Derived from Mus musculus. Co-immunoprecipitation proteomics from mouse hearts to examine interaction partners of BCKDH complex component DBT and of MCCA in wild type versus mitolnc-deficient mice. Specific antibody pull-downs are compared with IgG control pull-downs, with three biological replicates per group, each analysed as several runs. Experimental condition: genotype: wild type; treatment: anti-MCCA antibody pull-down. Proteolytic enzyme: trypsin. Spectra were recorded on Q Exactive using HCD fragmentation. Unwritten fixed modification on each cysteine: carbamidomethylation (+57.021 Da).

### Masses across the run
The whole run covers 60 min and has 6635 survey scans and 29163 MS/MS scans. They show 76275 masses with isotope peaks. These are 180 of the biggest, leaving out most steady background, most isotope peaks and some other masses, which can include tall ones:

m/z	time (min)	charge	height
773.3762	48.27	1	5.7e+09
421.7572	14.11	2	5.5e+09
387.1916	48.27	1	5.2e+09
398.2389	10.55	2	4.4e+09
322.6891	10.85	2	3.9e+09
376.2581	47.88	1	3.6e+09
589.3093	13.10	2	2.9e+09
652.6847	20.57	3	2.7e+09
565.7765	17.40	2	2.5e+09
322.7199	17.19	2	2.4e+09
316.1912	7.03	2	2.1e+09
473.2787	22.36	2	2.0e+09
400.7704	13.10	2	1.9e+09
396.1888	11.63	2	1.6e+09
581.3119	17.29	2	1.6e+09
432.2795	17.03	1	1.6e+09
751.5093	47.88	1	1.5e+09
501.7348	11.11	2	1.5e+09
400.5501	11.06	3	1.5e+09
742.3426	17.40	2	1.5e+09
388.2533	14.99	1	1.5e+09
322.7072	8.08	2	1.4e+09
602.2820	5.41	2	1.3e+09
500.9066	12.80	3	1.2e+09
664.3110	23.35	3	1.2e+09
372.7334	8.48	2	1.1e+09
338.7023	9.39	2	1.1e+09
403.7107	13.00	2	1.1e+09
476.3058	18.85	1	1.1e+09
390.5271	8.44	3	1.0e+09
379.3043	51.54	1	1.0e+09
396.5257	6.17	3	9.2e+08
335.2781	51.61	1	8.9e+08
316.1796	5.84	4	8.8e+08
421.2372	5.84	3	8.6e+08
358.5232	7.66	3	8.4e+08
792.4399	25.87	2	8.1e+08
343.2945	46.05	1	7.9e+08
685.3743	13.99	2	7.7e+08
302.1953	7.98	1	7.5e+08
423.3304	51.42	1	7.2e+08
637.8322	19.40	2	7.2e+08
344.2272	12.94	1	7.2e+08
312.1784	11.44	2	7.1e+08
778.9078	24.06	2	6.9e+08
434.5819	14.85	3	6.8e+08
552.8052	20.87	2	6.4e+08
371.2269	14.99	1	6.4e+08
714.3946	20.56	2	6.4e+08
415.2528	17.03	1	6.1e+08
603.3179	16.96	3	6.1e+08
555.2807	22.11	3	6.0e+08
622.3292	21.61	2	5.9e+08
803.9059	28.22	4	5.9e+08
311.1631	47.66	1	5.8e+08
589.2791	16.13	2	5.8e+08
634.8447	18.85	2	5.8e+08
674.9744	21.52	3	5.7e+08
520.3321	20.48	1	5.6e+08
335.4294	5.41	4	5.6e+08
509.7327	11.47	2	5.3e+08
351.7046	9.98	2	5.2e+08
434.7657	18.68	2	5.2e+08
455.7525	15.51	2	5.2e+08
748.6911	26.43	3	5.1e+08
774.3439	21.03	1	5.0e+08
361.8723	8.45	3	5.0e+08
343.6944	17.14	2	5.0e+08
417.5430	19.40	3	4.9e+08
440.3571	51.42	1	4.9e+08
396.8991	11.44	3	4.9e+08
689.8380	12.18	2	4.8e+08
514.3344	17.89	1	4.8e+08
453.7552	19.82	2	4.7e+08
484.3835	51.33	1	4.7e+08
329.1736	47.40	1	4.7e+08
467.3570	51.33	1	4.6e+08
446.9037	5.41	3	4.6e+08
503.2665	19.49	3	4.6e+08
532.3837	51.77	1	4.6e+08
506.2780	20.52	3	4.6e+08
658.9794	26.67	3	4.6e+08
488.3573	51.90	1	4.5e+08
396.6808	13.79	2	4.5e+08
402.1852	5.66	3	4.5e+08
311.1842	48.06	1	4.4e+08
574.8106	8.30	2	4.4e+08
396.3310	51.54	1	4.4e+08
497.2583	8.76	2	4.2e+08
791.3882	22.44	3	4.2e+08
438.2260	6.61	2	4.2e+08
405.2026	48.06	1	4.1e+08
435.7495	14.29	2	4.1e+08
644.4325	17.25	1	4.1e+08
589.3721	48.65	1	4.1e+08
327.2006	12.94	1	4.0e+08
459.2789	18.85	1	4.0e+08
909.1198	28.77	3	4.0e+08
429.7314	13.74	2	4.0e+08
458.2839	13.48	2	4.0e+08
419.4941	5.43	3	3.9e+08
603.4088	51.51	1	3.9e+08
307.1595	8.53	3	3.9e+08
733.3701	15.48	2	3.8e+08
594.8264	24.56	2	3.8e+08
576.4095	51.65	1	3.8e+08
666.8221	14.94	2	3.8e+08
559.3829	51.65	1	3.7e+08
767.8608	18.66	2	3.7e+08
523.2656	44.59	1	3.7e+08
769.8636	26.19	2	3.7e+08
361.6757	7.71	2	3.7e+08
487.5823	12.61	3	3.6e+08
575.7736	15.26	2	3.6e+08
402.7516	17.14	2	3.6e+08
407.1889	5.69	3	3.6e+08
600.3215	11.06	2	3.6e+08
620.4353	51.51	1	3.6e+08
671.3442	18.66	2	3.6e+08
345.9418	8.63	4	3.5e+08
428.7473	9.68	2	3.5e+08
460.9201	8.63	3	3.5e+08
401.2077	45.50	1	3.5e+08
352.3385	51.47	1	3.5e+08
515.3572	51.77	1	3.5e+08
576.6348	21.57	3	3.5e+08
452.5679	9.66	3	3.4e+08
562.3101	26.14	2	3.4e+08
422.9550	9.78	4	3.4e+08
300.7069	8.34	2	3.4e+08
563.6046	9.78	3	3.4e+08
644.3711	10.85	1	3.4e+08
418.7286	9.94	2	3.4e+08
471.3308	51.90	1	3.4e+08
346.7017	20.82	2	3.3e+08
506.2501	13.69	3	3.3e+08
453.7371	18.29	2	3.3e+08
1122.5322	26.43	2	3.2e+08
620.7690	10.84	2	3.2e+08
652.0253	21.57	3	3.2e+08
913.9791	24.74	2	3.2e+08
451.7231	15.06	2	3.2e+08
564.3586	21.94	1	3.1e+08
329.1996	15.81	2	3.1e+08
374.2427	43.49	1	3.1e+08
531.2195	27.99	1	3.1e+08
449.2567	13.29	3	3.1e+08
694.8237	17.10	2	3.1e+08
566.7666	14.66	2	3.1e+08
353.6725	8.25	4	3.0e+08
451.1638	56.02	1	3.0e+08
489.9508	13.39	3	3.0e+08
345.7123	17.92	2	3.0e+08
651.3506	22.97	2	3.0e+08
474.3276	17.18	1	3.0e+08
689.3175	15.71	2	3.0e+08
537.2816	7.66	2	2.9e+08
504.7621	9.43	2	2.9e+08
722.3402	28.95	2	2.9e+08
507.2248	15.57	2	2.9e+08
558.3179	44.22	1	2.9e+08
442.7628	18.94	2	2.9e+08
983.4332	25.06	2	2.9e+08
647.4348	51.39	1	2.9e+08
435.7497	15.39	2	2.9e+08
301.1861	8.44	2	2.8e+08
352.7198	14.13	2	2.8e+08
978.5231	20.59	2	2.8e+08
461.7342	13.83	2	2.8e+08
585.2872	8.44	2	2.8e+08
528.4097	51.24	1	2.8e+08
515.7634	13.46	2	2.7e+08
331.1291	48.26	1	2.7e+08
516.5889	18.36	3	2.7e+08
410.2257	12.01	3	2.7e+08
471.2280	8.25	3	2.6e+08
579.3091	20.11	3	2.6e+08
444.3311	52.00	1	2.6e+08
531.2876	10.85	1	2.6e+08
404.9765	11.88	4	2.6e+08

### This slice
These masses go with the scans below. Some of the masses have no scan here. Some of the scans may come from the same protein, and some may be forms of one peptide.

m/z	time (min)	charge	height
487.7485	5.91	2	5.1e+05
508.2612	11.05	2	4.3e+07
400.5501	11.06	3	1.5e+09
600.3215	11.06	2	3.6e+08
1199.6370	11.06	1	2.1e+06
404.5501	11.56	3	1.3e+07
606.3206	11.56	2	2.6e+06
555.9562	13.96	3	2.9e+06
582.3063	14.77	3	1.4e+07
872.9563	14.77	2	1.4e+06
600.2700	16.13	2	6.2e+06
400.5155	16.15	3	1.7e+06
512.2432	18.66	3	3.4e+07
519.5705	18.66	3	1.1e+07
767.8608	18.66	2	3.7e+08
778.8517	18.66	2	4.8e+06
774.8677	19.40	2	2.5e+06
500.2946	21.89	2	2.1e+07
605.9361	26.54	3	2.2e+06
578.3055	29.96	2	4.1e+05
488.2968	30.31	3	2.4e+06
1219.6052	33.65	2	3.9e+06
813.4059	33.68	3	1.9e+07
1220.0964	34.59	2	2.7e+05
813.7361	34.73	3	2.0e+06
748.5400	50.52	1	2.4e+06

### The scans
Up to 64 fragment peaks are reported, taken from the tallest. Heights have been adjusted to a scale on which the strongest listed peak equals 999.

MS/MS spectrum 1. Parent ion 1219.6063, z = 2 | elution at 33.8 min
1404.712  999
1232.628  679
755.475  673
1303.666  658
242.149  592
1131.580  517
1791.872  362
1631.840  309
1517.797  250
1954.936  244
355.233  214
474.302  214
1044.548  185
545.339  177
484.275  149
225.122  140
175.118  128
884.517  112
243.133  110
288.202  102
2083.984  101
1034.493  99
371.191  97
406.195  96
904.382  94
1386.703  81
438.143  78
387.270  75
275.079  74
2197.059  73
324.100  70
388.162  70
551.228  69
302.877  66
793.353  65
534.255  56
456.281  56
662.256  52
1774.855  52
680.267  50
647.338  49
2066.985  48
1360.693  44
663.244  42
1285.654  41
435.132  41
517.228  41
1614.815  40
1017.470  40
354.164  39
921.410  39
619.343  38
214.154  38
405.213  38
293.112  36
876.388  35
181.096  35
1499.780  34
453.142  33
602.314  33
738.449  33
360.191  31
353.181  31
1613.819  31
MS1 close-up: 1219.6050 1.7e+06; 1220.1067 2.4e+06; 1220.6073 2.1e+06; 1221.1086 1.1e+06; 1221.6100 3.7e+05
Top candidate: LQLEYCNLTATSCEPLASVLR
How sure: 0.99
Not ruled out: nothing close
Protein: Ribonuclease inhibitor (Rnh1, Q91VI7)
Fragment ions:
1404.712  999 = y13
1232.628  679 = y11
755.475  673 = y7
1303.666  658 = y12
242.149  592 = b2
1131.580  517 = y10
1791.872  362 = y16
1631.840  309 = y15
1517.797  250 = y14
1954.936  244 = y17
355.233  214 = b3
474.302  214 = y4
1044.548  185 = y9
545.339  177 = y5
484.275  149 = b4
225.122  140 = b2-17
175.118  128 = y1
884.517  112 = y8
243.133  110 = LE internal
288.202  102 = y2
2083.984  101 = y18
1034.493  99 = b8
371.191  97 = QLE internal
406.195  96 = LEY internal
904.382  94 = b7-17
1386.703  81 = y13-18
438.143  78 = YCN internal
387.270  75 = y3
275.079  74 = CN internal
2197.059  73 = y19
324.100  70 = YC internal
388.162  70 = CNL internal
551.228  69 = YCNL internal
302.877  66 = ?
793.353  65 = ?
534.255  56 = QLEY internal
456.281  56 = a4
662.256  52 = ?
1774.855  52 = y16-17
680.267  50 = ?
647.338  49 = b5
2066.985  48 = ?
1360.693  44 = ?
663.244  42 = ?
1285.654  41 = y12-18
435.132  41 = EYC-18 internal
517.228  41 = ?
1614.815  40 = y15-17
1017.470  40 = b8-17
354.164  39 = ?
921.410  39 = b7
619.343  38 = a5
214.154  38 = a2
405.213  38 = ?
293.112  36 = EY internal
876.388  35 = ?
181.096  35 = ?
1499.780  34 = y14-18
453.142  33 = EYC internal
602.314  33 = ?
738.449  33 = y7-17
360.191  31 = ?
353.181  31 = QLE-18 internal
1613.819  31 = y15-18

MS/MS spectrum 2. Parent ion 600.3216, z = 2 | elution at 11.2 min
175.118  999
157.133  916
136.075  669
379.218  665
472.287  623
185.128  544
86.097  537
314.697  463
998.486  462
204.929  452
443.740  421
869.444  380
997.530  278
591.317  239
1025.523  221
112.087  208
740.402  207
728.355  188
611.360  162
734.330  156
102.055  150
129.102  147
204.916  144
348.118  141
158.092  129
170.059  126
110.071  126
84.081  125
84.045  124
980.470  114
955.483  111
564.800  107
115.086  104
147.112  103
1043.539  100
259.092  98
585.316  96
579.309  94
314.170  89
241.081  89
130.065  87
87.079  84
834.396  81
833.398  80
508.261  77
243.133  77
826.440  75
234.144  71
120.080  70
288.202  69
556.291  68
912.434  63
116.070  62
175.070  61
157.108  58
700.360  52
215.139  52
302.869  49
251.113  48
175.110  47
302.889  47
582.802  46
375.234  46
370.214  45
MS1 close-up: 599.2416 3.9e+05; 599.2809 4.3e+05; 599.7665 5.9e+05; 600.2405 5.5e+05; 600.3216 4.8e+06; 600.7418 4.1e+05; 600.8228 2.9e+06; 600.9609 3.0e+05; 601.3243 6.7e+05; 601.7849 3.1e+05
Top candidate: ALEEERPSLR
How sure: 0.99
Not ruled out: nothing close
Protein: Ribonuclease inhibitor (Rnh1, Q91VI7)
Fragment ions:
175.118  999 = y1
157.133  916 = a2
136.075  669 = ?
379.218  665 = y6^2+
472.287  623 = y4
185.128  544 = b2
86.097  537 = imm. L/I
314.697  463 = y5^2+
998.486  462 = y8-17
204.929  452 = ?
443.740  421 = y7^2+
869.444  380 = y7-17
997.530  278 = a9
591.317  239 = prec-18^2+
1025.523  221 = b9
112.087  208 = imm. R-17
740.402  207 = y6-17
728.355  188 = b6
611.360  162 = y5-17
734.330  156 = ?
102.055  150 = imm. E
129.102  147 = ?
204.916  144 = ?
348.118  141 = ?
158.092  129 = y1-17
170.059  126 = ?
110.071  126 = ?
84.081  125 = ?
84.045  124 = imm. E-18
980.470  114 = ?
955.483  111 = ?
564.800  107 = y9^2+
115.086  104 = ?
147.112  103 = ?
1043.539  100 = ?
259.092  98 = EE internal
585.316  96 = ?
579.309  94 = ?
314.170  89 = b3
241.081  89 = EE-18 internal
130.065  87 = ?
87.079  84 = ?
834.396  81 = ?
833.398  80 = ?
508.261  77 = y8^2+
243.133  77 = LE internal
826.440  75 = ?
234.144  71 = ?
120.080  70 = ?
288.202  69 = y2
556.291  68 = y9-17^2+
912.434  63 = b8
116.070  62 = ?
175.070  61 = ?
157.108  58 = y1-18
700.360  52 = a6
215.139  52 = LE-28 internal
302.869  49 = ?
251.113  48 = ?
175.110  47 = ?
302.889  47 = ?
582.802  46 = ?
375.234  46 = y3
370.214  45 = y6-18^2+

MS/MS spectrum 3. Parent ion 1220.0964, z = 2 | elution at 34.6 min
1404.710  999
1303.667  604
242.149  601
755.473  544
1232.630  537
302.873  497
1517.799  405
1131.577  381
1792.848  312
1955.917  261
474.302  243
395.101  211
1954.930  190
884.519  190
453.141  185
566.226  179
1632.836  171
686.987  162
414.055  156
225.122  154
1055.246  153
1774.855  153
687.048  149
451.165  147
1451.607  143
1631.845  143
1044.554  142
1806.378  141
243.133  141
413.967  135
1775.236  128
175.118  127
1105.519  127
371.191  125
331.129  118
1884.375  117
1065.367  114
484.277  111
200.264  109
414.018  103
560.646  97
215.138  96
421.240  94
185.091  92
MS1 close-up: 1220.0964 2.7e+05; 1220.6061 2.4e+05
Relative to scan 1, this peptide measures about 0.98 Da heavier. The peaks in common include scan 1's y7, y8, y9, y10, y11, y12, y13 and y14. Moved by the same mass: that scan's y15 to 1632.836, y16 to 1792.848, y17 to 1955.917.
Top candidate: LQLEYCN[+0.9840]LTATSCEPLASVLR
How sure: 0.98
Not ruled out: nothing close
Protein: Ribonuclease inhibitor (Rnh1, Q91VI7)
Fragment ions:
1404.710  999 = y13
1303.667  604 = y12
242.149  601 = b2
755.473  544 = y7
1232.630  537 = y11
302.873  497 = ?
1517.799  405 = y14
1131.577  381 = y10
1792.848  312 = y16
1955.917  261 = y17
474.302  243 = y4
395.101  211 = ?
1954.930  190 = ?
884.519  190 = y8
453.141  185 = EYC internal
566.226  179 = LEYC internal
1632.836  171 = y15
686.987  162 = ?
414.055  156 = ?
225.122  154 = b2-17
1055.246  153 = ?
1774.855  153 = y16-18
687.048  149 = ?
451.165  147 = ?
1451.607  143 = ?
1631.845  143 = ?
1044.554  142 = y9
1806.378  141 = ?
243.133  141 = LE internal
413.967  135 = ?
1775.236  128 = ?
175.118  127 = y1
1105.519  127 = ?
371.191  125 = QLE internal
331.129  118 = ?
1884.375  117 = ?
1065.367  114 = ?
484.277  111 = b4
200.264  109 = ?
414.018  103 = ?
560.646  97 = ?
215.138  96 = LT internal
421.240  94 = ?
185.091  92 = ?

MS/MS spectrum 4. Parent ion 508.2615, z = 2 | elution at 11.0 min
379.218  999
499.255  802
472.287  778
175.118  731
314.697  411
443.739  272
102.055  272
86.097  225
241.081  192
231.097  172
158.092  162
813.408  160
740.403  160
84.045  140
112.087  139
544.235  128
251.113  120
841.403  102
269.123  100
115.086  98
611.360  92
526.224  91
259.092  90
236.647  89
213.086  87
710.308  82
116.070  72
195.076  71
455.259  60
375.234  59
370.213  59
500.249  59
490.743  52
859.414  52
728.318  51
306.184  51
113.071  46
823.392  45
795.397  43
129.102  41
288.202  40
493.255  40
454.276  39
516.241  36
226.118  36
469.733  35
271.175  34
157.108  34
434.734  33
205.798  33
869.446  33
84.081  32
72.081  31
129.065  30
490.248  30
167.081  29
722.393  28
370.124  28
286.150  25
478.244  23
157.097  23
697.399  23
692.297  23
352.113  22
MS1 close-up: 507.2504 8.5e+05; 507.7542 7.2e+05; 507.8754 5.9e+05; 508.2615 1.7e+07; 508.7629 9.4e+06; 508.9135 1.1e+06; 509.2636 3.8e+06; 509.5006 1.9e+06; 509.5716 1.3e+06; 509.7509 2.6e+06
Relative to scan 2, this peptide measures about 184.12 Da lighter. The two peak together, so the shorter may have broken off the longer in the ion source. Shared peaks include that scan's y1, y2, y3, y4, y5^2+, y6^2+ and y7^2+. Shifted by that mass: that scan's b6 to 544.235 (b4 here), b8 to 728.318 (b6 here), b9 to 841.403 (b7 here).
Top candidate: EEERPSLR
How sure: 0.99
Not ruled out: nothing close
Protein: Ribonuclease inhibitor (Rnh1, Q91VI7)
Fragment ions:
379.218  999 = y6^2+
499.255  802 = prec-18^2+
472.287  778 = y4
175.118  731 = y1
314.697  411 = y5^2+
443.739  272 = y7^2+
102.055  272 = a1
86.097  225 = imm. L/I
241.081  192 = b2-18
231.097  172 = a2
158.092  162 = y1-17
813.408  160 = a7
740.403  160 = y6-17
84.045  140 = imm. E-18
112.087  139 = imm. R-17
544.235  128 = b4
251.113  120 = ?
841.403  102 = b7
269.123  100 = ?
115.086  98 = ?
611.360  92 = y5-17
526.224  91 = b4-18
259.092  90 = b2
236.647  89 = y4^2+
213.086  87 = ?
710.308  82 = b6-18
116.070  72 = ?
195.076  71 = ?
455.259  60 = y4-17
375.234  59 = y3
370.213  59 = y6-18^2+
500.249  59 = ?
490.743  52 = ?
859.414  52 = ?
728.318  51 = b6
306.184  51 = y5-17^2+
113.071  46 = ?
823.392  45 = b7-18
795.397  43 = ?
129.102  41 = ?
288.202  40 = y2
493.255  40 = ?
454.276  39 = y4-18
516.241  36 = a4
226.118  36 = ?
469.733  35 = ?
271.175  34 = y2-17
157.108  34 = y1-18
434.734  33 = y7-18^2+
205.798  33 = ?
869.446  33 = y7-17
84.081  32 = ?
72.081  31 = ?
129.065  30 = ?
490.248  30 = ?
167.081  29 = ?
722.393  28 = ?
370.124  28 = b3-18
286.150  25 = ER internal
478.244  23 = ?
157.097  23 = ?
697.399  23 = ?
692.297  23 = ?
352.113  22 = ?

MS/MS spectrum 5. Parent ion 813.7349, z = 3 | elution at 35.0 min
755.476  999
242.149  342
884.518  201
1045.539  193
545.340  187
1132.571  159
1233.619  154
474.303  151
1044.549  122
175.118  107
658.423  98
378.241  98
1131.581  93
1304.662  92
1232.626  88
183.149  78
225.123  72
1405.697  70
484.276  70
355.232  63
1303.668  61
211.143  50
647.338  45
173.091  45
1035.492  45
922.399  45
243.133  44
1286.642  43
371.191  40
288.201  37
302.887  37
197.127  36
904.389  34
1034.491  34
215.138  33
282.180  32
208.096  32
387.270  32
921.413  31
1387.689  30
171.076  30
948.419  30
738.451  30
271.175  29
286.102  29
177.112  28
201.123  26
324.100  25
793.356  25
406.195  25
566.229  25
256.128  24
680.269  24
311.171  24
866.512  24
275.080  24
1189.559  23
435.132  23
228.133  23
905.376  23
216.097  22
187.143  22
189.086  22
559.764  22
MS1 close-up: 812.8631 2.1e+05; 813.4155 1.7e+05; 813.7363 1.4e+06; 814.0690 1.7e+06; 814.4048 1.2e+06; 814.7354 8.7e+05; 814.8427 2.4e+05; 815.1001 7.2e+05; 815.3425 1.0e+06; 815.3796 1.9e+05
Same neutral mass as scan 3, in a different charge state and at about the same time. The peaks in common include scan 3's y1, y4, y7, y8, y9, y10, y11 and y12.
Top candidate: LQLEYCN[+0.9840]LTATSCEPLASVLR
How sure: 0.65
Not ruled out: LQLEYCNLTATSCEPLASVLR via the M+1 peak (0.05)
The extra dalton could be deamidation or an isotope peak.
Protein: Ribonuclease inhibitor (Rnh1, Q91VI7), if the peptide is right
Fragment ions under the best match:
755.476  999 = y7
242.149  342 = b2
884.518  201 = y8
1045.539  193 = ?
545.340  187 = y5
1132.571  159 = ?
1233.619  154 = ?
474.303  151 = y4
1044.549  122 = y9
175.118  107 = y1
658.423  98 = y6
378.241  98 = y7^2+
1131.581  93 = y10
1304.662  92 = y12 isotope
1232.626  88 = y11
183.149  78 = PL-28 internal
225.123  72 = b2-17
1405.697  70 = ?
484.276  70 = b4
355.232  63 = b3
1303.668  61 = y12
211.143  50 = PL internal
647.338  45 = b5
173.091  45 = TA internal
1035.492  45 = ?
922.399  45 = b7
243.133  44 = LE internal
1286.642  43 = y12-17
371.191  40 = QLE internal
288.201  37 = y2
302.887  37 = ?
197.127  36 = LT-18 internal
904.389  34 = b7-18
1034.491  34 = ?
215.138  33 = LT internal
282.180  32 = PLA internal
208.096  32 = ?
387.270  32 = y3
921.413  31 = ?
1387.689  30 = y13-17
171.076  30 = TS-18 internal
948.419  30 = ?
738.451  30 = y7-17
271.175  29 = y2-17
286.102  29 = ?
177.112  28 = ?
201.123  26 = ?
324.100  25 = YC internal
793.356  25 = ?
406.195  25 = LEY internal
566.229  25 = LEYC internal
256.128  24 = ?
680.269  24 = ?
311.171  24 = ?
866.512  24 = y8-18
275.080  24 = ?
1189.559  23 = b10-18
435.132  23 = ?
228.133  23 = ?
905.376  23 = b7-17
216.097  22 = ?
187.143  22 = LT-28 internal
189.086  22 = TS internal
559.764  22 = ?

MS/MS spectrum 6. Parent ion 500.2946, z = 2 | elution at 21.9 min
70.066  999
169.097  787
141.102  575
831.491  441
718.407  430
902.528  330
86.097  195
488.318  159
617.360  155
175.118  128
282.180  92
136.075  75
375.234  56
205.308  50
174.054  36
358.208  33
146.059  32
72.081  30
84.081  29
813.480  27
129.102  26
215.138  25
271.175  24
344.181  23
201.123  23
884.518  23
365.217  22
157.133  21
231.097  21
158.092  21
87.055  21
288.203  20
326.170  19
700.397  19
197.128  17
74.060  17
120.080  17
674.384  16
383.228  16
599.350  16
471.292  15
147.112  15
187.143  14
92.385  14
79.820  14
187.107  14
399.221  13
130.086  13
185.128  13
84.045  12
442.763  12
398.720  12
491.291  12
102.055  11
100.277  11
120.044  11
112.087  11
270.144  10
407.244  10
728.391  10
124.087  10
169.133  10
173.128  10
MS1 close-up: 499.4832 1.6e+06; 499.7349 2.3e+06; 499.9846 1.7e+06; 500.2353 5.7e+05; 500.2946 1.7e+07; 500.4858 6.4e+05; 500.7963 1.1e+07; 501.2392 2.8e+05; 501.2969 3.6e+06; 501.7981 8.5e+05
Top candidate: PALTELSLR
How sure: 0.99
Not ruled out: nothing close
Protein: Ribonuclease inhibitor (Rnh1, Q91VI7)
Fragment ions:
70.066  999 = imm. P
169.097  787 = b2
141.102  575 = a2
831.491  441 = y7
718.407  430 = y6
902.528  330 = y8
86.097  195 = imm. L/I
488.318  159 = y4
617.360  155 = y5
175.118  128 = y1
282.180  92 = b3
136.075  75 = ?
375.234  56 = y3
205.308  50 = ?
174.054  36 = ?
358.208  33 = y3-17
146.059  32 = ?
72.081  30 = ?
84.081  29 = ?
813.480  27 = y7-18
129.102  26 = ?
215.138  25 = LT internal
271.175  24 = y2-17
344.181  23 = LTE internal
201.123  23 = LS internal
884.518  23 = y8-18
365.217  22 = b4-18
157.133  21 = AL-28 internal
231.097  21 = TE internal
158.092  21 = y1-17
87.055  21 = ?
288.203  20 = y2
326.170  19 = LTE-18 internal
700.397  19 = y6-18
197.128  17 = LT-18 internal
74.060  17 = imm. T
120.080  17 = ?
674.384  16 = ?
383.228  16 = b4
599.350  16 = y5-18
471.292  15 = y4-17
147.112  15 = ?
187.143  14 = LT-28 internal
92.385  14 = ?
79.820  14 = ?
187.107  14 = ?
399.221  13 = ?
130.086  13 = ?
185.128  13 = AL internal
84.045  12 = imm. E-18
442.763  12 = y8-18^2+
398.720  12 = ?
491.291  12 = prec-18^2+
102.055  11 = imm. E
100.277  11 = ?
120.044  11 = ?
112.087  11 = imm. R-17
270.144  10 = ?
407.244  10 = y7-18^2+
728.391  10 = ?
124.087  10 = ?
169.133  10 = ?
173.128  10 = LS-28 internal

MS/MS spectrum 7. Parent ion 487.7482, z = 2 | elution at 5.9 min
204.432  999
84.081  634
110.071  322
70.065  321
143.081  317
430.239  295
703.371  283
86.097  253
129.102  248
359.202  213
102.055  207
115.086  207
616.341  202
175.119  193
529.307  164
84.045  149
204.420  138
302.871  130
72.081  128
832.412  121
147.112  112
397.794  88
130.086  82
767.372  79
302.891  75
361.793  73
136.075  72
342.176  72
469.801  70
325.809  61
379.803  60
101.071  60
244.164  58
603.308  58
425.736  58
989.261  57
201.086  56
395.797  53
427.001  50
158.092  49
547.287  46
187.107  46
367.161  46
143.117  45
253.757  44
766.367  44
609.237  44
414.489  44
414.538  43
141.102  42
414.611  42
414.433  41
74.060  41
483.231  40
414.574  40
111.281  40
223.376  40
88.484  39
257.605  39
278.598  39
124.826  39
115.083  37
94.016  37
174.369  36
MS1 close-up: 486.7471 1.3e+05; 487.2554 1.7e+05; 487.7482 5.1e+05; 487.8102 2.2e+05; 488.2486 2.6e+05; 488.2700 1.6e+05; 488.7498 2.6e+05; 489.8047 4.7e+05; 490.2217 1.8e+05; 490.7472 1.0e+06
Top candidate: AAESSVAPSR
How sure: 0.99
Not ruled out: nothing close
Protein: Small ribosomal subunit protein mS35 (Mrps35, Q8BJZ4)
Fragment ions:
204.432  999 = ?
84.081  634 = ?
110.071  322 = ?
70.065  321 = imm. P
143.081  317 = b2
430.239  295 = y4
703.371  283 = y7
86.097  253 = ?
129.102  248 = ?
359.202  213 = y3
102.055  207 = imm. E
115.086  207 = a2
616.341  202 = y6
175.119  193 = y1
529.307  164 = y5
84.045  149 = imm. E-18
204.420  138 = ?
302.871  130 = ?
72.081  128 = imm. V
832.412  121 = y8
147.112  112 = ?
397.794  88 = ?
130.086  82 = ?
767.372  79 = ?
302.891  75 = ?
361.793  73 = ?
136.075  72 = ?
342.176  72 = y3-17
469.801  70 = ?
325.809  61 = ?
379.803  60 = ?
101.071  60 = ?
244.164  58 = ?
603.308  58 = ?
425.736  58 = ?
989.261  57 = ?
201.086  56 = ?
395.797  53 = ?
427.001  50 = ?
158.092  49 = y1-17
547.287  46 = ?
187.107  46 = ?
367.161  46 = ?
143.117  45 = ?
253.757  44 = ?
766.367  44 = ?
609.237  44 = ?
414.489  44 = ?
414.538  43 = ?
141.102  42 = ?
414.611  42 = ?
414.433  41 = ?
74.060  41 = ?
483.231  40 = ?
414.574  40 = ?
111.281  40 = ?
223.376  40 = ?
88.484  39 = ?
257.605  39 = ?
278.598  39 = ?
124.826  39 = ?
115.083  37 = ?
94.016  37 = ?
174.369  36 = ?

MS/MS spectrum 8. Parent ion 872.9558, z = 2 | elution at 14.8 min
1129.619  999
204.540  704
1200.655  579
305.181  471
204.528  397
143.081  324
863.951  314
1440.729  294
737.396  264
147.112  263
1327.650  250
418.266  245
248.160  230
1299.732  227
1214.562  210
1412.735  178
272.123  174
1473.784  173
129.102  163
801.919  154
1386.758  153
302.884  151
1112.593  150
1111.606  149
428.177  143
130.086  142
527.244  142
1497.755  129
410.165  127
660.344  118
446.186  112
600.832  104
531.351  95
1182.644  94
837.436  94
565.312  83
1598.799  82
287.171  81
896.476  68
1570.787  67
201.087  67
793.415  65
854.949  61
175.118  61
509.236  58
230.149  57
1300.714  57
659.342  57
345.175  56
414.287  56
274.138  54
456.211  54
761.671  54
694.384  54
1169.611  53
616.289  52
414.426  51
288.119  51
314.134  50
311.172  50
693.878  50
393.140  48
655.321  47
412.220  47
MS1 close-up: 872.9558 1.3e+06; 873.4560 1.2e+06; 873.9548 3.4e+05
Relative to scan 7, this peptide measures about 770.42 Da heavier. Shared peaks include scan 7's b2. Moved by the same mass: scan 7's y3 to 1129.619 (y10 here), y4 to 1200.655 (y11 here), y5 to 1299.732 (y12 here), y6 to 1386.758 (y13 here), y7 to 1473.784 (y14 here).
Top candidate: AAESSVAPSREELLGTK
How sure: 0.99
Not ruled out: nothing close
Protein: Small ribosomal subunit protein mS35 (Mrps35, Q8BJZ4)
Fragment ions:
1129.619  999 = y10
204.540  704 = ?
1200.655  579 = y11
305.181  471 = y3
204.528  397 = ?
143.081  324 = b2
863.951  314 = prec-18^2+
1440.729  294 = b14
737.396  264 = y14^2+
147.112  263 = y1
1327.650  250 = b13
418.266  245 = y4
248.160  230 = y2
1299.732  227 = y12
1214.562  210 = b12
1412.735  178 = a14
272.123  174 = b3
1473.784  173 = y14
129.102  163 = y1-18
801.919  154 = y15^2+
1386.758  153 = y13
302.884  151 = ?
1112.593  150 = y10-17
1111.606  149 = y10-18
428.177  143 = b5-18
130.086  142 = y1-17
527.244  142 = b6-18
1497.755  129 = b15
410.165  127 = ?
660.344  118 = ?
446.186  112 = b5
600.832  104 = y11^2+
531.351  95 = y5
1182.644  94 = y11-18
837.436  94 = y16^2+
565.312  83 = y10^2+
1598.799  82 = b16
287.171  81 = y3-18
896.476  68 = ?
1570.787  67 = ?
201.087  67 = AE internal
793.415  65 = ?
854.949  61 = ?
175.118  61 = ?
509.236  58 = ?
230.149  57 = y2-18
1300.714  57 = ?
659.342  57 = ?
345.175  56 = SSVA internal
414.287  56 = ?
274.138  54 = SSV internal
456.211  54 = ?
761.671  54 = ?
694.384  54 = y13^2+ isotope
1169.611  53 = ?
616.289  52 = b7
414.426  51 = ?
288.119  51 = AES internal
314.134  50 = ?
311.172  50 = ?
693.878  50 = y13^2+
393.140  48 = ?
655.321  47 = b13-18^2+
412.220  47 = ?

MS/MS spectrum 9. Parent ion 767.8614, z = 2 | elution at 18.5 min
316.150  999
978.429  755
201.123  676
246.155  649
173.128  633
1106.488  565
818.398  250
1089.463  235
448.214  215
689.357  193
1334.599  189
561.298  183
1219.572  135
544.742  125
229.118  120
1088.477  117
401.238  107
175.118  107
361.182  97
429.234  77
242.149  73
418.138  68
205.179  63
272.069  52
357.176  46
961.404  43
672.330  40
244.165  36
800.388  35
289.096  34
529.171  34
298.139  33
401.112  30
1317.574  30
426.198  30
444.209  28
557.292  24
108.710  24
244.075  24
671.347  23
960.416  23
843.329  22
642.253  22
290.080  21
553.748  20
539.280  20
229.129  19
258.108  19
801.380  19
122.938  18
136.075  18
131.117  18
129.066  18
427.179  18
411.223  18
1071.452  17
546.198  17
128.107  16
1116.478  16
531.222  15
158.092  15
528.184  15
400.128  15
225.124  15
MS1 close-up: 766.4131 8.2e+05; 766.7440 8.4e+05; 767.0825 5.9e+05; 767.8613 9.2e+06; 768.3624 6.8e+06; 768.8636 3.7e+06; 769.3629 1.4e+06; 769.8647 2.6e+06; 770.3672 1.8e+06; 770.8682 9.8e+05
Top candidate: SLDIQCEQLSDAR
How sure: 0.99
Not ruled out: nothing close
Protein: Ribonuclease inhibitor (Rnh1, Q91VI7)
Fragment ions:
316.150  999 = b3
978.429  755 = y8
201.123  676 = b2
246.155  649 = y2
173.128  633 = a2
1106.488  565 = y9
818.398  250 = y7
1089.463  235 = y9-17
448.214  215 = y4
689.357  193 = y6
1334.599  189 = y11
561.298  183 = y5
1219.572  135 = y10
544.742  125 = y9-18^2+
229.118  120 = LD internal
1088.477  117 = y9-18
401.238  107 = a4
175.118  107 = y1
361.182  97 = y3
429.234  77 = b4
242.149  73 = IQ internal
418.138  68 = QCE internal
205.179  63 = ?
272.069  52 = CE-18 internal
357.176  46 = DIQ internal
961.404  43 = y8-17
672.330  40 = y6-17
244.165  36 = ?
800.388  35 = y7-18
289.096  34 = QC internal
529.171  34 = ?
298.139  33 = b3-18
401.112  30 = ?
1317.574  30 = y11-17
426.198  30 = ?
444.209  28 = QLSD internal
557.292  24 = b5
108.710  24 = ?
244.075  24 = ?
671.347  23 = y6-18
960.416  23 = y8-18
843.329  22 = ?
642.253  22 = ?
290.080  21 = CE internal
553.748  20 = y9^2+
539.280  20 = b5-18
229.129  19 = y2-17
258.108  19 = EQ internal
801.380  19 = y7-17
122.938  18 = ?
136.075  18 = ?
131.117  18 = ?
129.066  18 = ?
427.179  18 = ?
411.223  18 = b4-18
1071.452  17 = ?
546.198  17 = QCEQ internal
128.107  16 = ?
1116.478  16 = ?
531.222  15 = IQCE internal
158.092  15 = y1-17
528.184  15 = ?
400.128  15 = QCE-18 internal
225.124  15 = ?

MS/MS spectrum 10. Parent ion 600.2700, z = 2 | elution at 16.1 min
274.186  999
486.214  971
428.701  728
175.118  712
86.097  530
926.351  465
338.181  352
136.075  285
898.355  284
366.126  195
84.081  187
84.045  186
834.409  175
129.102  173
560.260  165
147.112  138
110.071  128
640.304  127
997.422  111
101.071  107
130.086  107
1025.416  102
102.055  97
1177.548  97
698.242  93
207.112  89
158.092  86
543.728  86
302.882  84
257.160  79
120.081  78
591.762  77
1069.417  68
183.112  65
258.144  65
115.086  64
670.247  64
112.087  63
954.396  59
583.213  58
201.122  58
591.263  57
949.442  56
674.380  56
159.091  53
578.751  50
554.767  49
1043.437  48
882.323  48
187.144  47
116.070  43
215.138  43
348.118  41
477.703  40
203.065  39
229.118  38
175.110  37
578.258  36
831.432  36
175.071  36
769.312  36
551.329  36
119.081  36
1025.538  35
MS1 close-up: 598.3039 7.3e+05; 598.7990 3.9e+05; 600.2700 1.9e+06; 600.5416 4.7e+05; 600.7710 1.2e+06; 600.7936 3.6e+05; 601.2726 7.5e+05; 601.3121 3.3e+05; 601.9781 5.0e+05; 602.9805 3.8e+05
Top candidate: LDDCGLTEVR + a sodium ion in place of a proton (+21.982 Da) (site open)
How sure: 0.90
Not ruled out: nothing close
Protein: Ribonuclease inhibitor (Rnh1, Q91VI7)
Fragment ions:
274.186  999 = y2
486.214  971 = ?
428.701  728 = ?
175.118  712 = y1
86.097  530 = imm. L/I
926.351  465 = b8
338.181  352 = ?
136.075  285 = ?
898.355  284 = a8
366.126  195 = b3
84.081  187 = ?
84.045  186 = imm. E-18
834.409  175 = y7
129.102  173 = ?
560.260  165 = ?
147.112  138 = ?
110.071  128 = ?
640.304  127 = ?
997.422  111 = a9
101.071  107 = ?
130.086  107 = ?
1025.416  102 = b9
102.055  97 = imm. E
1177.548  97 = ?
698.242  93 = ?
207.112  89 = ?
158.092  86 = y1-17
543.728  86 = y9^2+
302.882  84 = ?
257.160  79 = y2-17
120.081  78 = ?
591.762  77 = prec-18^2+ isotope
1069.417  68 = y9-17
183.112  65 = ?
258.144  65 = ?
115.086  64 = ?
670.247  64 = ?
112.087  63 = imm. R-17
954.396  59 = ?
583.213  58 = ?
201.122  58 = ?
591.263  57 = prec-18^2+
949.442  56 = y8
674.380  56 = y6
159.091  53 = ?
578.751  50 = ?
554.767  49 = ?
1043.437  48 = ?
882.323  48 = ?
187.144  47 = ?
116.070  43 = ?
215.138  43 = ?
348.118  41 = b3-18
477.703  40 = ?
203.065  39 = ?
229.118  38 = ?
175.110  37 = ?
578.258  36 = ?
831.432  36 = ?
175.071  36 = ?
769.312  36 = ?
551.329  36 = ?
119.081  36 = ?
1025.538  35 = ?

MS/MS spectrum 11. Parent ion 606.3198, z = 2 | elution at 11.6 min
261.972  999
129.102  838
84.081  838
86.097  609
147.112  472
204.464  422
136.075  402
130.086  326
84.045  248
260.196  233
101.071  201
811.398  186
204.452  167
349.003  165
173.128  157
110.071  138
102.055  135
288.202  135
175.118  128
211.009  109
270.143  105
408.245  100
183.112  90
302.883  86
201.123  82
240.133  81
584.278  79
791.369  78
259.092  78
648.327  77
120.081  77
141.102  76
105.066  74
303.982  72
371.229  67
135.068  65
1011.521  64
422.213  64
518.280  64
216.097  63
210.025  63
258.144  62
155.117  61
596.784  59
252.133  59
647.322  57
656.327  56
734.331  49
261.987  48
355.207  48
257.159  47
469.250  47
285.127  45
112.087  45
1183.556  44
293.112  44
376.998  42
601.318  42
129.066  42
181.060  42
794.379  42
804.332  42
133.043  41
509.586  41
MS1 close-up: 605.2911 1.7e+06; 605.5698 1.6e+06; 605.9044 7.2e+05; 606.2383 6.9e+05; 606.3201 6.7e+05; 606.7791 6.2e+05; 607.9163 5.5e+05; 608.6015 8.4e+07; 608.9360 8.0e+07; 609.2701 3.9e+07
Top candidate: LSSLNLDNHAK
How sure: 0.99
Not ruled out: nothing close
Protein: Small ribosomal subunit protein mS35 (Mrps35, Q8BJZ4)
Fragment ions:
261.972  999 = ?
129.102  838 = y1-18
84.081  838 = imm. K-17
86.097  609 = imm. L/I
147.112  472 = y1
204.464  422 = ?
136.075  402 = ?
130.086  326 = y1-17
84.045  248 = ?
260.196  233 = ?
101.071  201 = ?
811.398  186 = y7
204.452  167 = ?
349.003  165 = ?
173.128  157 = a2
110.071  138 = imm. H
102.055  135 = ?
288.202  135 = ?
175.118  128 = ?
211.009  109 = ?
270.143  105 = b3-18
408.245  100 = ?
183.112  90 = b2-18
302.883  86 = ?
201.123  82 = b2
240.133  81 = ?
584.278  79 = y5
791.369  78 = ?
259.092  78 = ?
648.327  77 = ?
120.081  77 = ?
141.102  76 = ?
105.066  74 = ?
303.982  72 = ?
371.229  67 = ?
135.068  65 = ?
1011.521  64 = y9
422.213  64 = ?
518.280  64 = ?
216.097  63 = ?
210.025  63 = ?
258.144  62 = ?
155.117  61 = ?
596.784  59 = ?
252.133  59 = ?
647.322  57 = ?
656.327  56 = ?
734.331  49 = ?
261.987  48 = ?
355.207  48 = y3
257.159  47 = ?
469.250  47 = y4
285.127  45 = ?
112.087  45 = ?
1183.556  44 = ?
293.112  44 = ?
376.998  42 = ?
601.318  42 = ?
129.066  42 = ?
181.060  42 = ?
794.379  42 = y7-17
804.332  42 = ?
133.043  41 = ?
509.586  41 = ?

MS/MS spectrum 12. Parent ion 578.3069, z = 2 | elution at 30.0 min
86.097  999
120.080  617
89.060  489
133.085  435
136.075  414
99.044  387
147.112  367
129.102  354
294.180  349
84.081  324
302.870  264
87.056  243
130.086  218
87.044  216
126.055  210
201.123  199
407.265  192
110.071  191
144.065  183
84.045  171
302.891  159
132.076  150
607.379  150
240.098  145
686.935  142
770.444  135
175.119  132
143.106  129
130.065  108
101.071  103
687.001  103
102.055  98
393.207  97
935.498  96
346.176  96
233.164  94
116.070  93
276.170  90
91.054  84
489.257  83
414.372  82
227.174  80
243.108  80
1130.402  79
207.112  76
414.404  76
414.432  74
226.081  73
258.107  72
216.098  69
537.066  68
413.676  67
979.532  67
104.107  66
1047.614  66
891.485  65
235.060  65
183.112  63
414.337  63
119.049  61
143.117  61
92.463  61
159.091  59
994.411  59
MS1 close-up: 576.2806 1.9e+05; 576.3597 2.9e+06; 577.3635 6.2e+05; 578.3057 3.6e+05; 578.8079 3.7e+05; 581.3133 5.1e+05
Top candidate: [+42.0106]-TNQYSILFK
How sure: 0.95
Not ruled out: nothing close
Protein: Superkiller complex protein 8 (Skic8, Q9ERF3)
Fragment ions:
86.097  999 = imm. L/I
120.080  617 = imm. F
89.060  489 = ?
133.085  435 = ?
136.075  414 = imm. Y
99.044  387 = ?
147.112  367 = y1
129.102  354 = y1-18
294.180  349 = y2
84.081  324 = imm. K-17
302.870  264 = ?
87.056  243 = imm. N
130.086  218 = y1-17
87.044  216 = ?
126.055  210 = ?
201.123  199 = ?
407.265  192 = y3
110.071  191 = ?
144.065  183 = b1
84.045  171 = imm. Q-17
302.891  159 = ?
132.076  150 = ?
607.379  150 = y5
240.098  145 = b2-18
686.935  142 = ?
770.444  135 = y6
175.119  132 = ?
143.106  129 = ?
130.065  108 = ?
101.071  103 = imm. Q
687.001  103 = ?
102.055  98 = ?
393.207  97 = ?
935.498  96 = ?
346.176  96 = ?
233.164  94 = ?
116.070  93 = a1
276.170  90 = y2-18
91.054  84 = ?
489.257  83 = ?
414.372  82 = ?
227.174  80 = ?
243.108  80 = ?
1130.402  79 = ?
207.112  76 = ?
414.404  76 = ?
414.432  74 = ?
226.081  73 = ?
258.107  72 = b2
216.098  69 = ?
537.066  68 = ?
413.676  67 = ?
979.532  67 = ?
104.107  66 = ?
1047.614  66 = ?
891.485  65 = ?
235.060  65 = ?
183.112  63 = ?
414.337  63 = ?
119.049  61 = ?
143.117  61 = ?
92.463  61 = ?
159.091  59 = ?
994.411  59 = ?

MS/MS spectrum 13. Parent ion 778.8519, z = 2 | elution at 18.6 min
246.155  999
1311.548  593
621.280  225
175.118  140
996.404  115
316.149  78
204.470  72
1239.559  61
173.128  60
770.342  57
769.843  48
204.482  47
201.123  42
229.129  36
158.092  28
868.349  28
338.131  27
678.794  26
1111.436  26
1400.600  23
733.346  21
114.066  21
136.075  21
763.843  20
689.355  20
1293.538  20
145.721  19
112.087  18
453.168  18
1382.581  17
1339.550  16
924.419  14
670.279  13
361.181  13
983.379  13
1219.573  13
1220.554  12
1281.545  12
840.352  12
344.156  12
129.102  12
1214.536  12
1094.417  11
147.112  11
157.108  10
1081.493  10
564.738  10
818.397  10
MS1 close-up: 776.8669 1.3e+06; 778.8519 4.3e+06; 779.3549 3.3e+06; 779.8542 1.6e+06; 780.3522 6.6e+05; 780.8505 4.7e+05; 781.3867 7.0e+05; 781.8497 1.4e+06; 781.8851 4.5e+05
Relative to scan 9, this peptide measures about 21.98 Da heavier. Recurring here: scan 9's b2, y1, y2, y3, y6, y7 and y10. Shifted by that mass: scan 9's b3 to 338.131.
Top candidate: SLDIQCEQLSDAR + a sodium ion in place of a proton (+21.982 Da) (site open)
How sure: 0.90
Not ruled out: nothing close
Protein: Ribonuclease inhibitor (Rnh1, Q91VI7)
Fragment ions:
246.155  999 = y2
1311.548  593 = b11
621.280  225 = ?
175.118  140 = y1
996.404  115 = b8
316.149  78 = LSD internal
204.470  72 = ?
1239.559  61 = ?
173.128  60 = a2
770.342  57 = prec-17^2+
769.843  48 = prec-18^2+
204.482  47 = ?
201.123  42 = b2
229.129  36 = y2-17
158.092  28 = y1-17
868.349  28 = b7
338.131  27 = b3
678.794  26 = y11^2+
1111.436  26 = ?
1400.600  23 = ?
733.346  21 = ?
114.066  21 = ?
136.075  21 = ?
763.843  20 = ?
689.355  20 = y6
1293.538  20 = b11-18
145.721  19 = ?
112.087  18 = imm. R-17
453.168  18 = ?
1382.581  17 = b12
1339.550  16 = y11-17
924.419  14 = ?
670.279  13 = y11-17^2+
361.181  13 = y3
983.379  13 = ?
1219.573  13 = y10
1220.554  12 = ?
1281.545  12 = ?
840.352  12 = a7
344.156  12 = y3-17
129.102  12 = ?
1214.536  12 = ?
1094.417  11 = ?
147.112  11 = ?
157.108  10 = y1-18
1081.493  10 = ?
564.738  10 = ?
818.397  10 = y7

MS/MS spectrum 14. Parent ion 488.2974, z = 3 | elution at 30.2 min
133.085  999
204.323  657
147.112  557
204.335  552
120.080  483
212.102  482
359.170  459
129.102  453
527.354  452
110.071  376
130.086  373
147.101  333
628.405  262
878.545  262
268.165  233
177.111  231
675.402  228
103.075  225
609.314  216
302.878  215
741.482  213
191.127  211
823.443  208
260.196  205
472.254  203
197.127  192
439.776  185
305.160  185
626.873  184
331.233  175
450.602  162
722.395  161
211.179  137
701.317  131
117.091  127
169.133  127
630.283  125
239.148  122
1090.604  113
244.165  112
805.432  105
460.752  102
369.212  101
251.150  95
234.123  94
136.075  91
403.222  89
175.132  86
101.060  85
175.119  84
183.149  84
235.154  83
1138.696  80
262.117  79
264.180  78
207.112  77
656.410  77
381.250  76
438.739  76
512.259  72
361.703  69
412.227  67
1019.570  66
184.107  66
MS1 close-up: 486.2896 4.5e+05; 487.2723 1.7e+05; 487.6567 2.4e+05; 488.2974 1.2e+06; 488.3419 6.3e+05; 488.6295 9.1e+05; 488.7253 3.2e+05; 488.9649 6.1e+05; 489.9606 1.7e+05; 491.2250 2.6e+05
Top candidate: IPNFLHLTPVAIK
How sure: 0.99
Not ruled out: nothing close
Protein: Small ribosomal subunit protein mS35 (Mrps35, Q8BJZ4)
Fragment ions:
133.085  999 = ?
204.323  657 = ?
147.112  557 = y1
204.335  552 = ?
120.080  483 = imm. F
212.102  482 = ?
359.170  459 = PNF internal
129.102  453 = y1-18
527.354  452 = y5
110.071  376 = imm. H
130.086  373 = y1-17
147.101  333 = ?
628.405  262 = y6
878.545  262 = y8
268.165  233 = PVA internal
177.111  231 = ?
675.402  228 = y12^2+
103.075  225 = ?
609.314  216 = PNFLH internal
302.878  215 = ?
741.482  213 = y7
191.127  211 = ?
823.443  208 = ?
260.196  205 = y2
472.254  203 = b4
197.127  192 = ?
439.776  185 = y8^2+
305.160  185 = ?
626.873  184 = y11^2+
331.233  175 = y3
450.602  162 = y12^3+
722.395  161 = b6
211.179  137 = ?
701.317  131 = ?
117.091  127 = ?
169.133  127 = ?
630.283  125 = ?
239.148  122 = ?
1090.604  113 = ?
244.165  112 = ?
805.432  105 = ?
460.752  102 = ?
369.212  101 = TPVA internal
251.150  95 = ?
234.123  94 = ?
136.075  91 = ?
403.222  89 = ?
175.132  86 = ?
101.060  85 = ?
175.119  84 = ?
183.149  84 = a2
235.154  83 = ?
1138.696  80 = y10
262.117  79 = ?
264.180  78 = y5^2+
207.112  77 = ?
656.410  77 = ?
381.250  76 = PVAI internal
438.739  76 = ?
512.259  72 = NFLH internal
361.703  69 = b6^2+
412.227  67 = ?
1019.570  66 = ?
184.107  66 = ?

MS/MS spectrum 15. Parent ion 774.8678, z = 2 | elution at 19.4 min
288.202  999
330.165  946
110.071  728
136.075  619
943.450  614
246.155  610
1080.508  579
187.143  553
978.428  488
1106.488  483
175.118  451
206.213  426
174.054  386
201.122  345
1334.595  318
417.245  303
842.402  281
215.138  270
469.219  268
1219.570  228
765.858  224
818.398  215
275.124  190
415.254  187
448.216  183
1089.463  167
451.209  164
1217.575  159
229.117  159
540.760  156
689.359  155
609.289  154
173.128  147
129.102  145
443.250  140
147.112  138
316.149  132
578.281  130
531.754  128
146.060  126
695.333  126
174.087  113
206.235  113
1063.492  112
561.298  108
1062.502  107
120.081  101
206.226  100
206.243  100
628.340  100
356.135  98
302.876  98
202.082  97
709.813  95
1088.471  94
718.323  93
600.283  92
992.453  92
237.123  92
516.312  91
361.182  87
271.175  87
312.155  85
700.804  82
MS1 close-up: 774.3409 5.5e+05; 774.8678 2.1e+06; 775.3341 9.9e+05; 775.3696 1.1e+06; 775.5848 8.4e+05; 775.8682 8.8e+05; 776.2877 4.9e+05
Top candidate: no confident match

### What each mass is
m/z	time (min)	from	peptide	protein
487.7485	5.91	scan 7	AAESSVAPSR	Mrps35
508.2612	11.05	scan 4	EEERPSLR	Rnh1
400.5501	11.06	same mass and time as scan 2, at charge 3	ALEEERPSLR	Rnh1
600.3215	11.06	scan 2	ALEEERPSLR	Rnh1
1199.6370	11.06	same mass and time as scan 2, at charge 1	ALEEERPSLR	Rnh1
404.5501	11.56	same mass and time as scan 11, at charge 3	LSSLNLDNHAK	Mrps35
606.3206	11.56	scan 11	LSSLNLDNHAK	Mrps35
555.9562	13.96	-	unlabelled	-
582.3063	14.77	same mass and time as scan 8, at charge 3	AAESSVAPSREELLGTK	Mrps35
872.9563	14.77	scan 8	AAESSVAPSREELLGTK	Mrps35
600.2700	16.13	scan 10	LDDCGLTEVR with a sodium ion in place of a proton (+21.982 Da) (unlocalised)	Rnh1
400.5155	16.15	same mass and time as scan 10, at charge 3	LDDCGLTEVR with a sodium ion in place of a proton (+21.982 Da); the site is not settled	Rnh1
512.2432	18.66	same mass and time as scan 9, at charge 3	SLDIQCEQLSDAR	Rnh1
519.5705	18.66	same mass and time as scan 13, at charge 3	SLDIQCEQLSDAR + a sodium ion in place of a proton (+21.982 Da) (site open)	Rnh1
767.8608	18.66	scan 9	SLDIQCEQLSDAR	Rnh1
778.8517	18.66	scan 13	SLDIQCEQLSDAR and a sodium ion in place of a proton (+21.982 Da), position not fixed by the fragments	Rnh1
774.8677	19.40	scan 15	unlabelled	-
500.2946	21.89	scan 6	PALTELSLR	Rnh1
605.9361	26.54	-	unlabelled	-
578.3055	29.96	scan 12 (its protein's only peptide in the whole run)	[+42.0106]-TNQYSILFK	Skic8 (rests on one peptide)
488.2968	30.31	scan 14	IPNFLHLTPVAIK	Mrps35
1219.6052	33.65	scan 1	LQLEYCNLTATSCEPLASVLR	Rnh1
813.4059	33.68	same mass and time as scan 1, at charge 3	LQLEYCNLTATSCEPLASVLR	Rnh1
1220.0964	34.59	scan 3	LQLEYCN[+0.9840]LTATSCEPLASVLR	Rnh1
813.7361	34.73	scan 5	LQLEYCN[+0.9840]LTATSCEPLASVLR (uncertain)	Rnh1, if the peptide is right
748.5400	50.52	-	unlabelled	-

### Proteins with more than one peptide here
- Scans 1, 2, 3, 4, 6, 9, 10 and 13: 6 peptides of Ribonuclease inhibitor (Rnh1, Q91VI7). These scans cover residues 2-14, 30-39, 51-59, 142-162 and 444-453 of its 456 residues. Scan 5 may belong here too.
- Scans 7, 8, 11 and 14: 4 peptides of Small ribosomal subunit protein mS35 (Mrps35, Q8BJZ4). These scans cover residues 105-117, 174-184 and 268-284 of its 320 residues.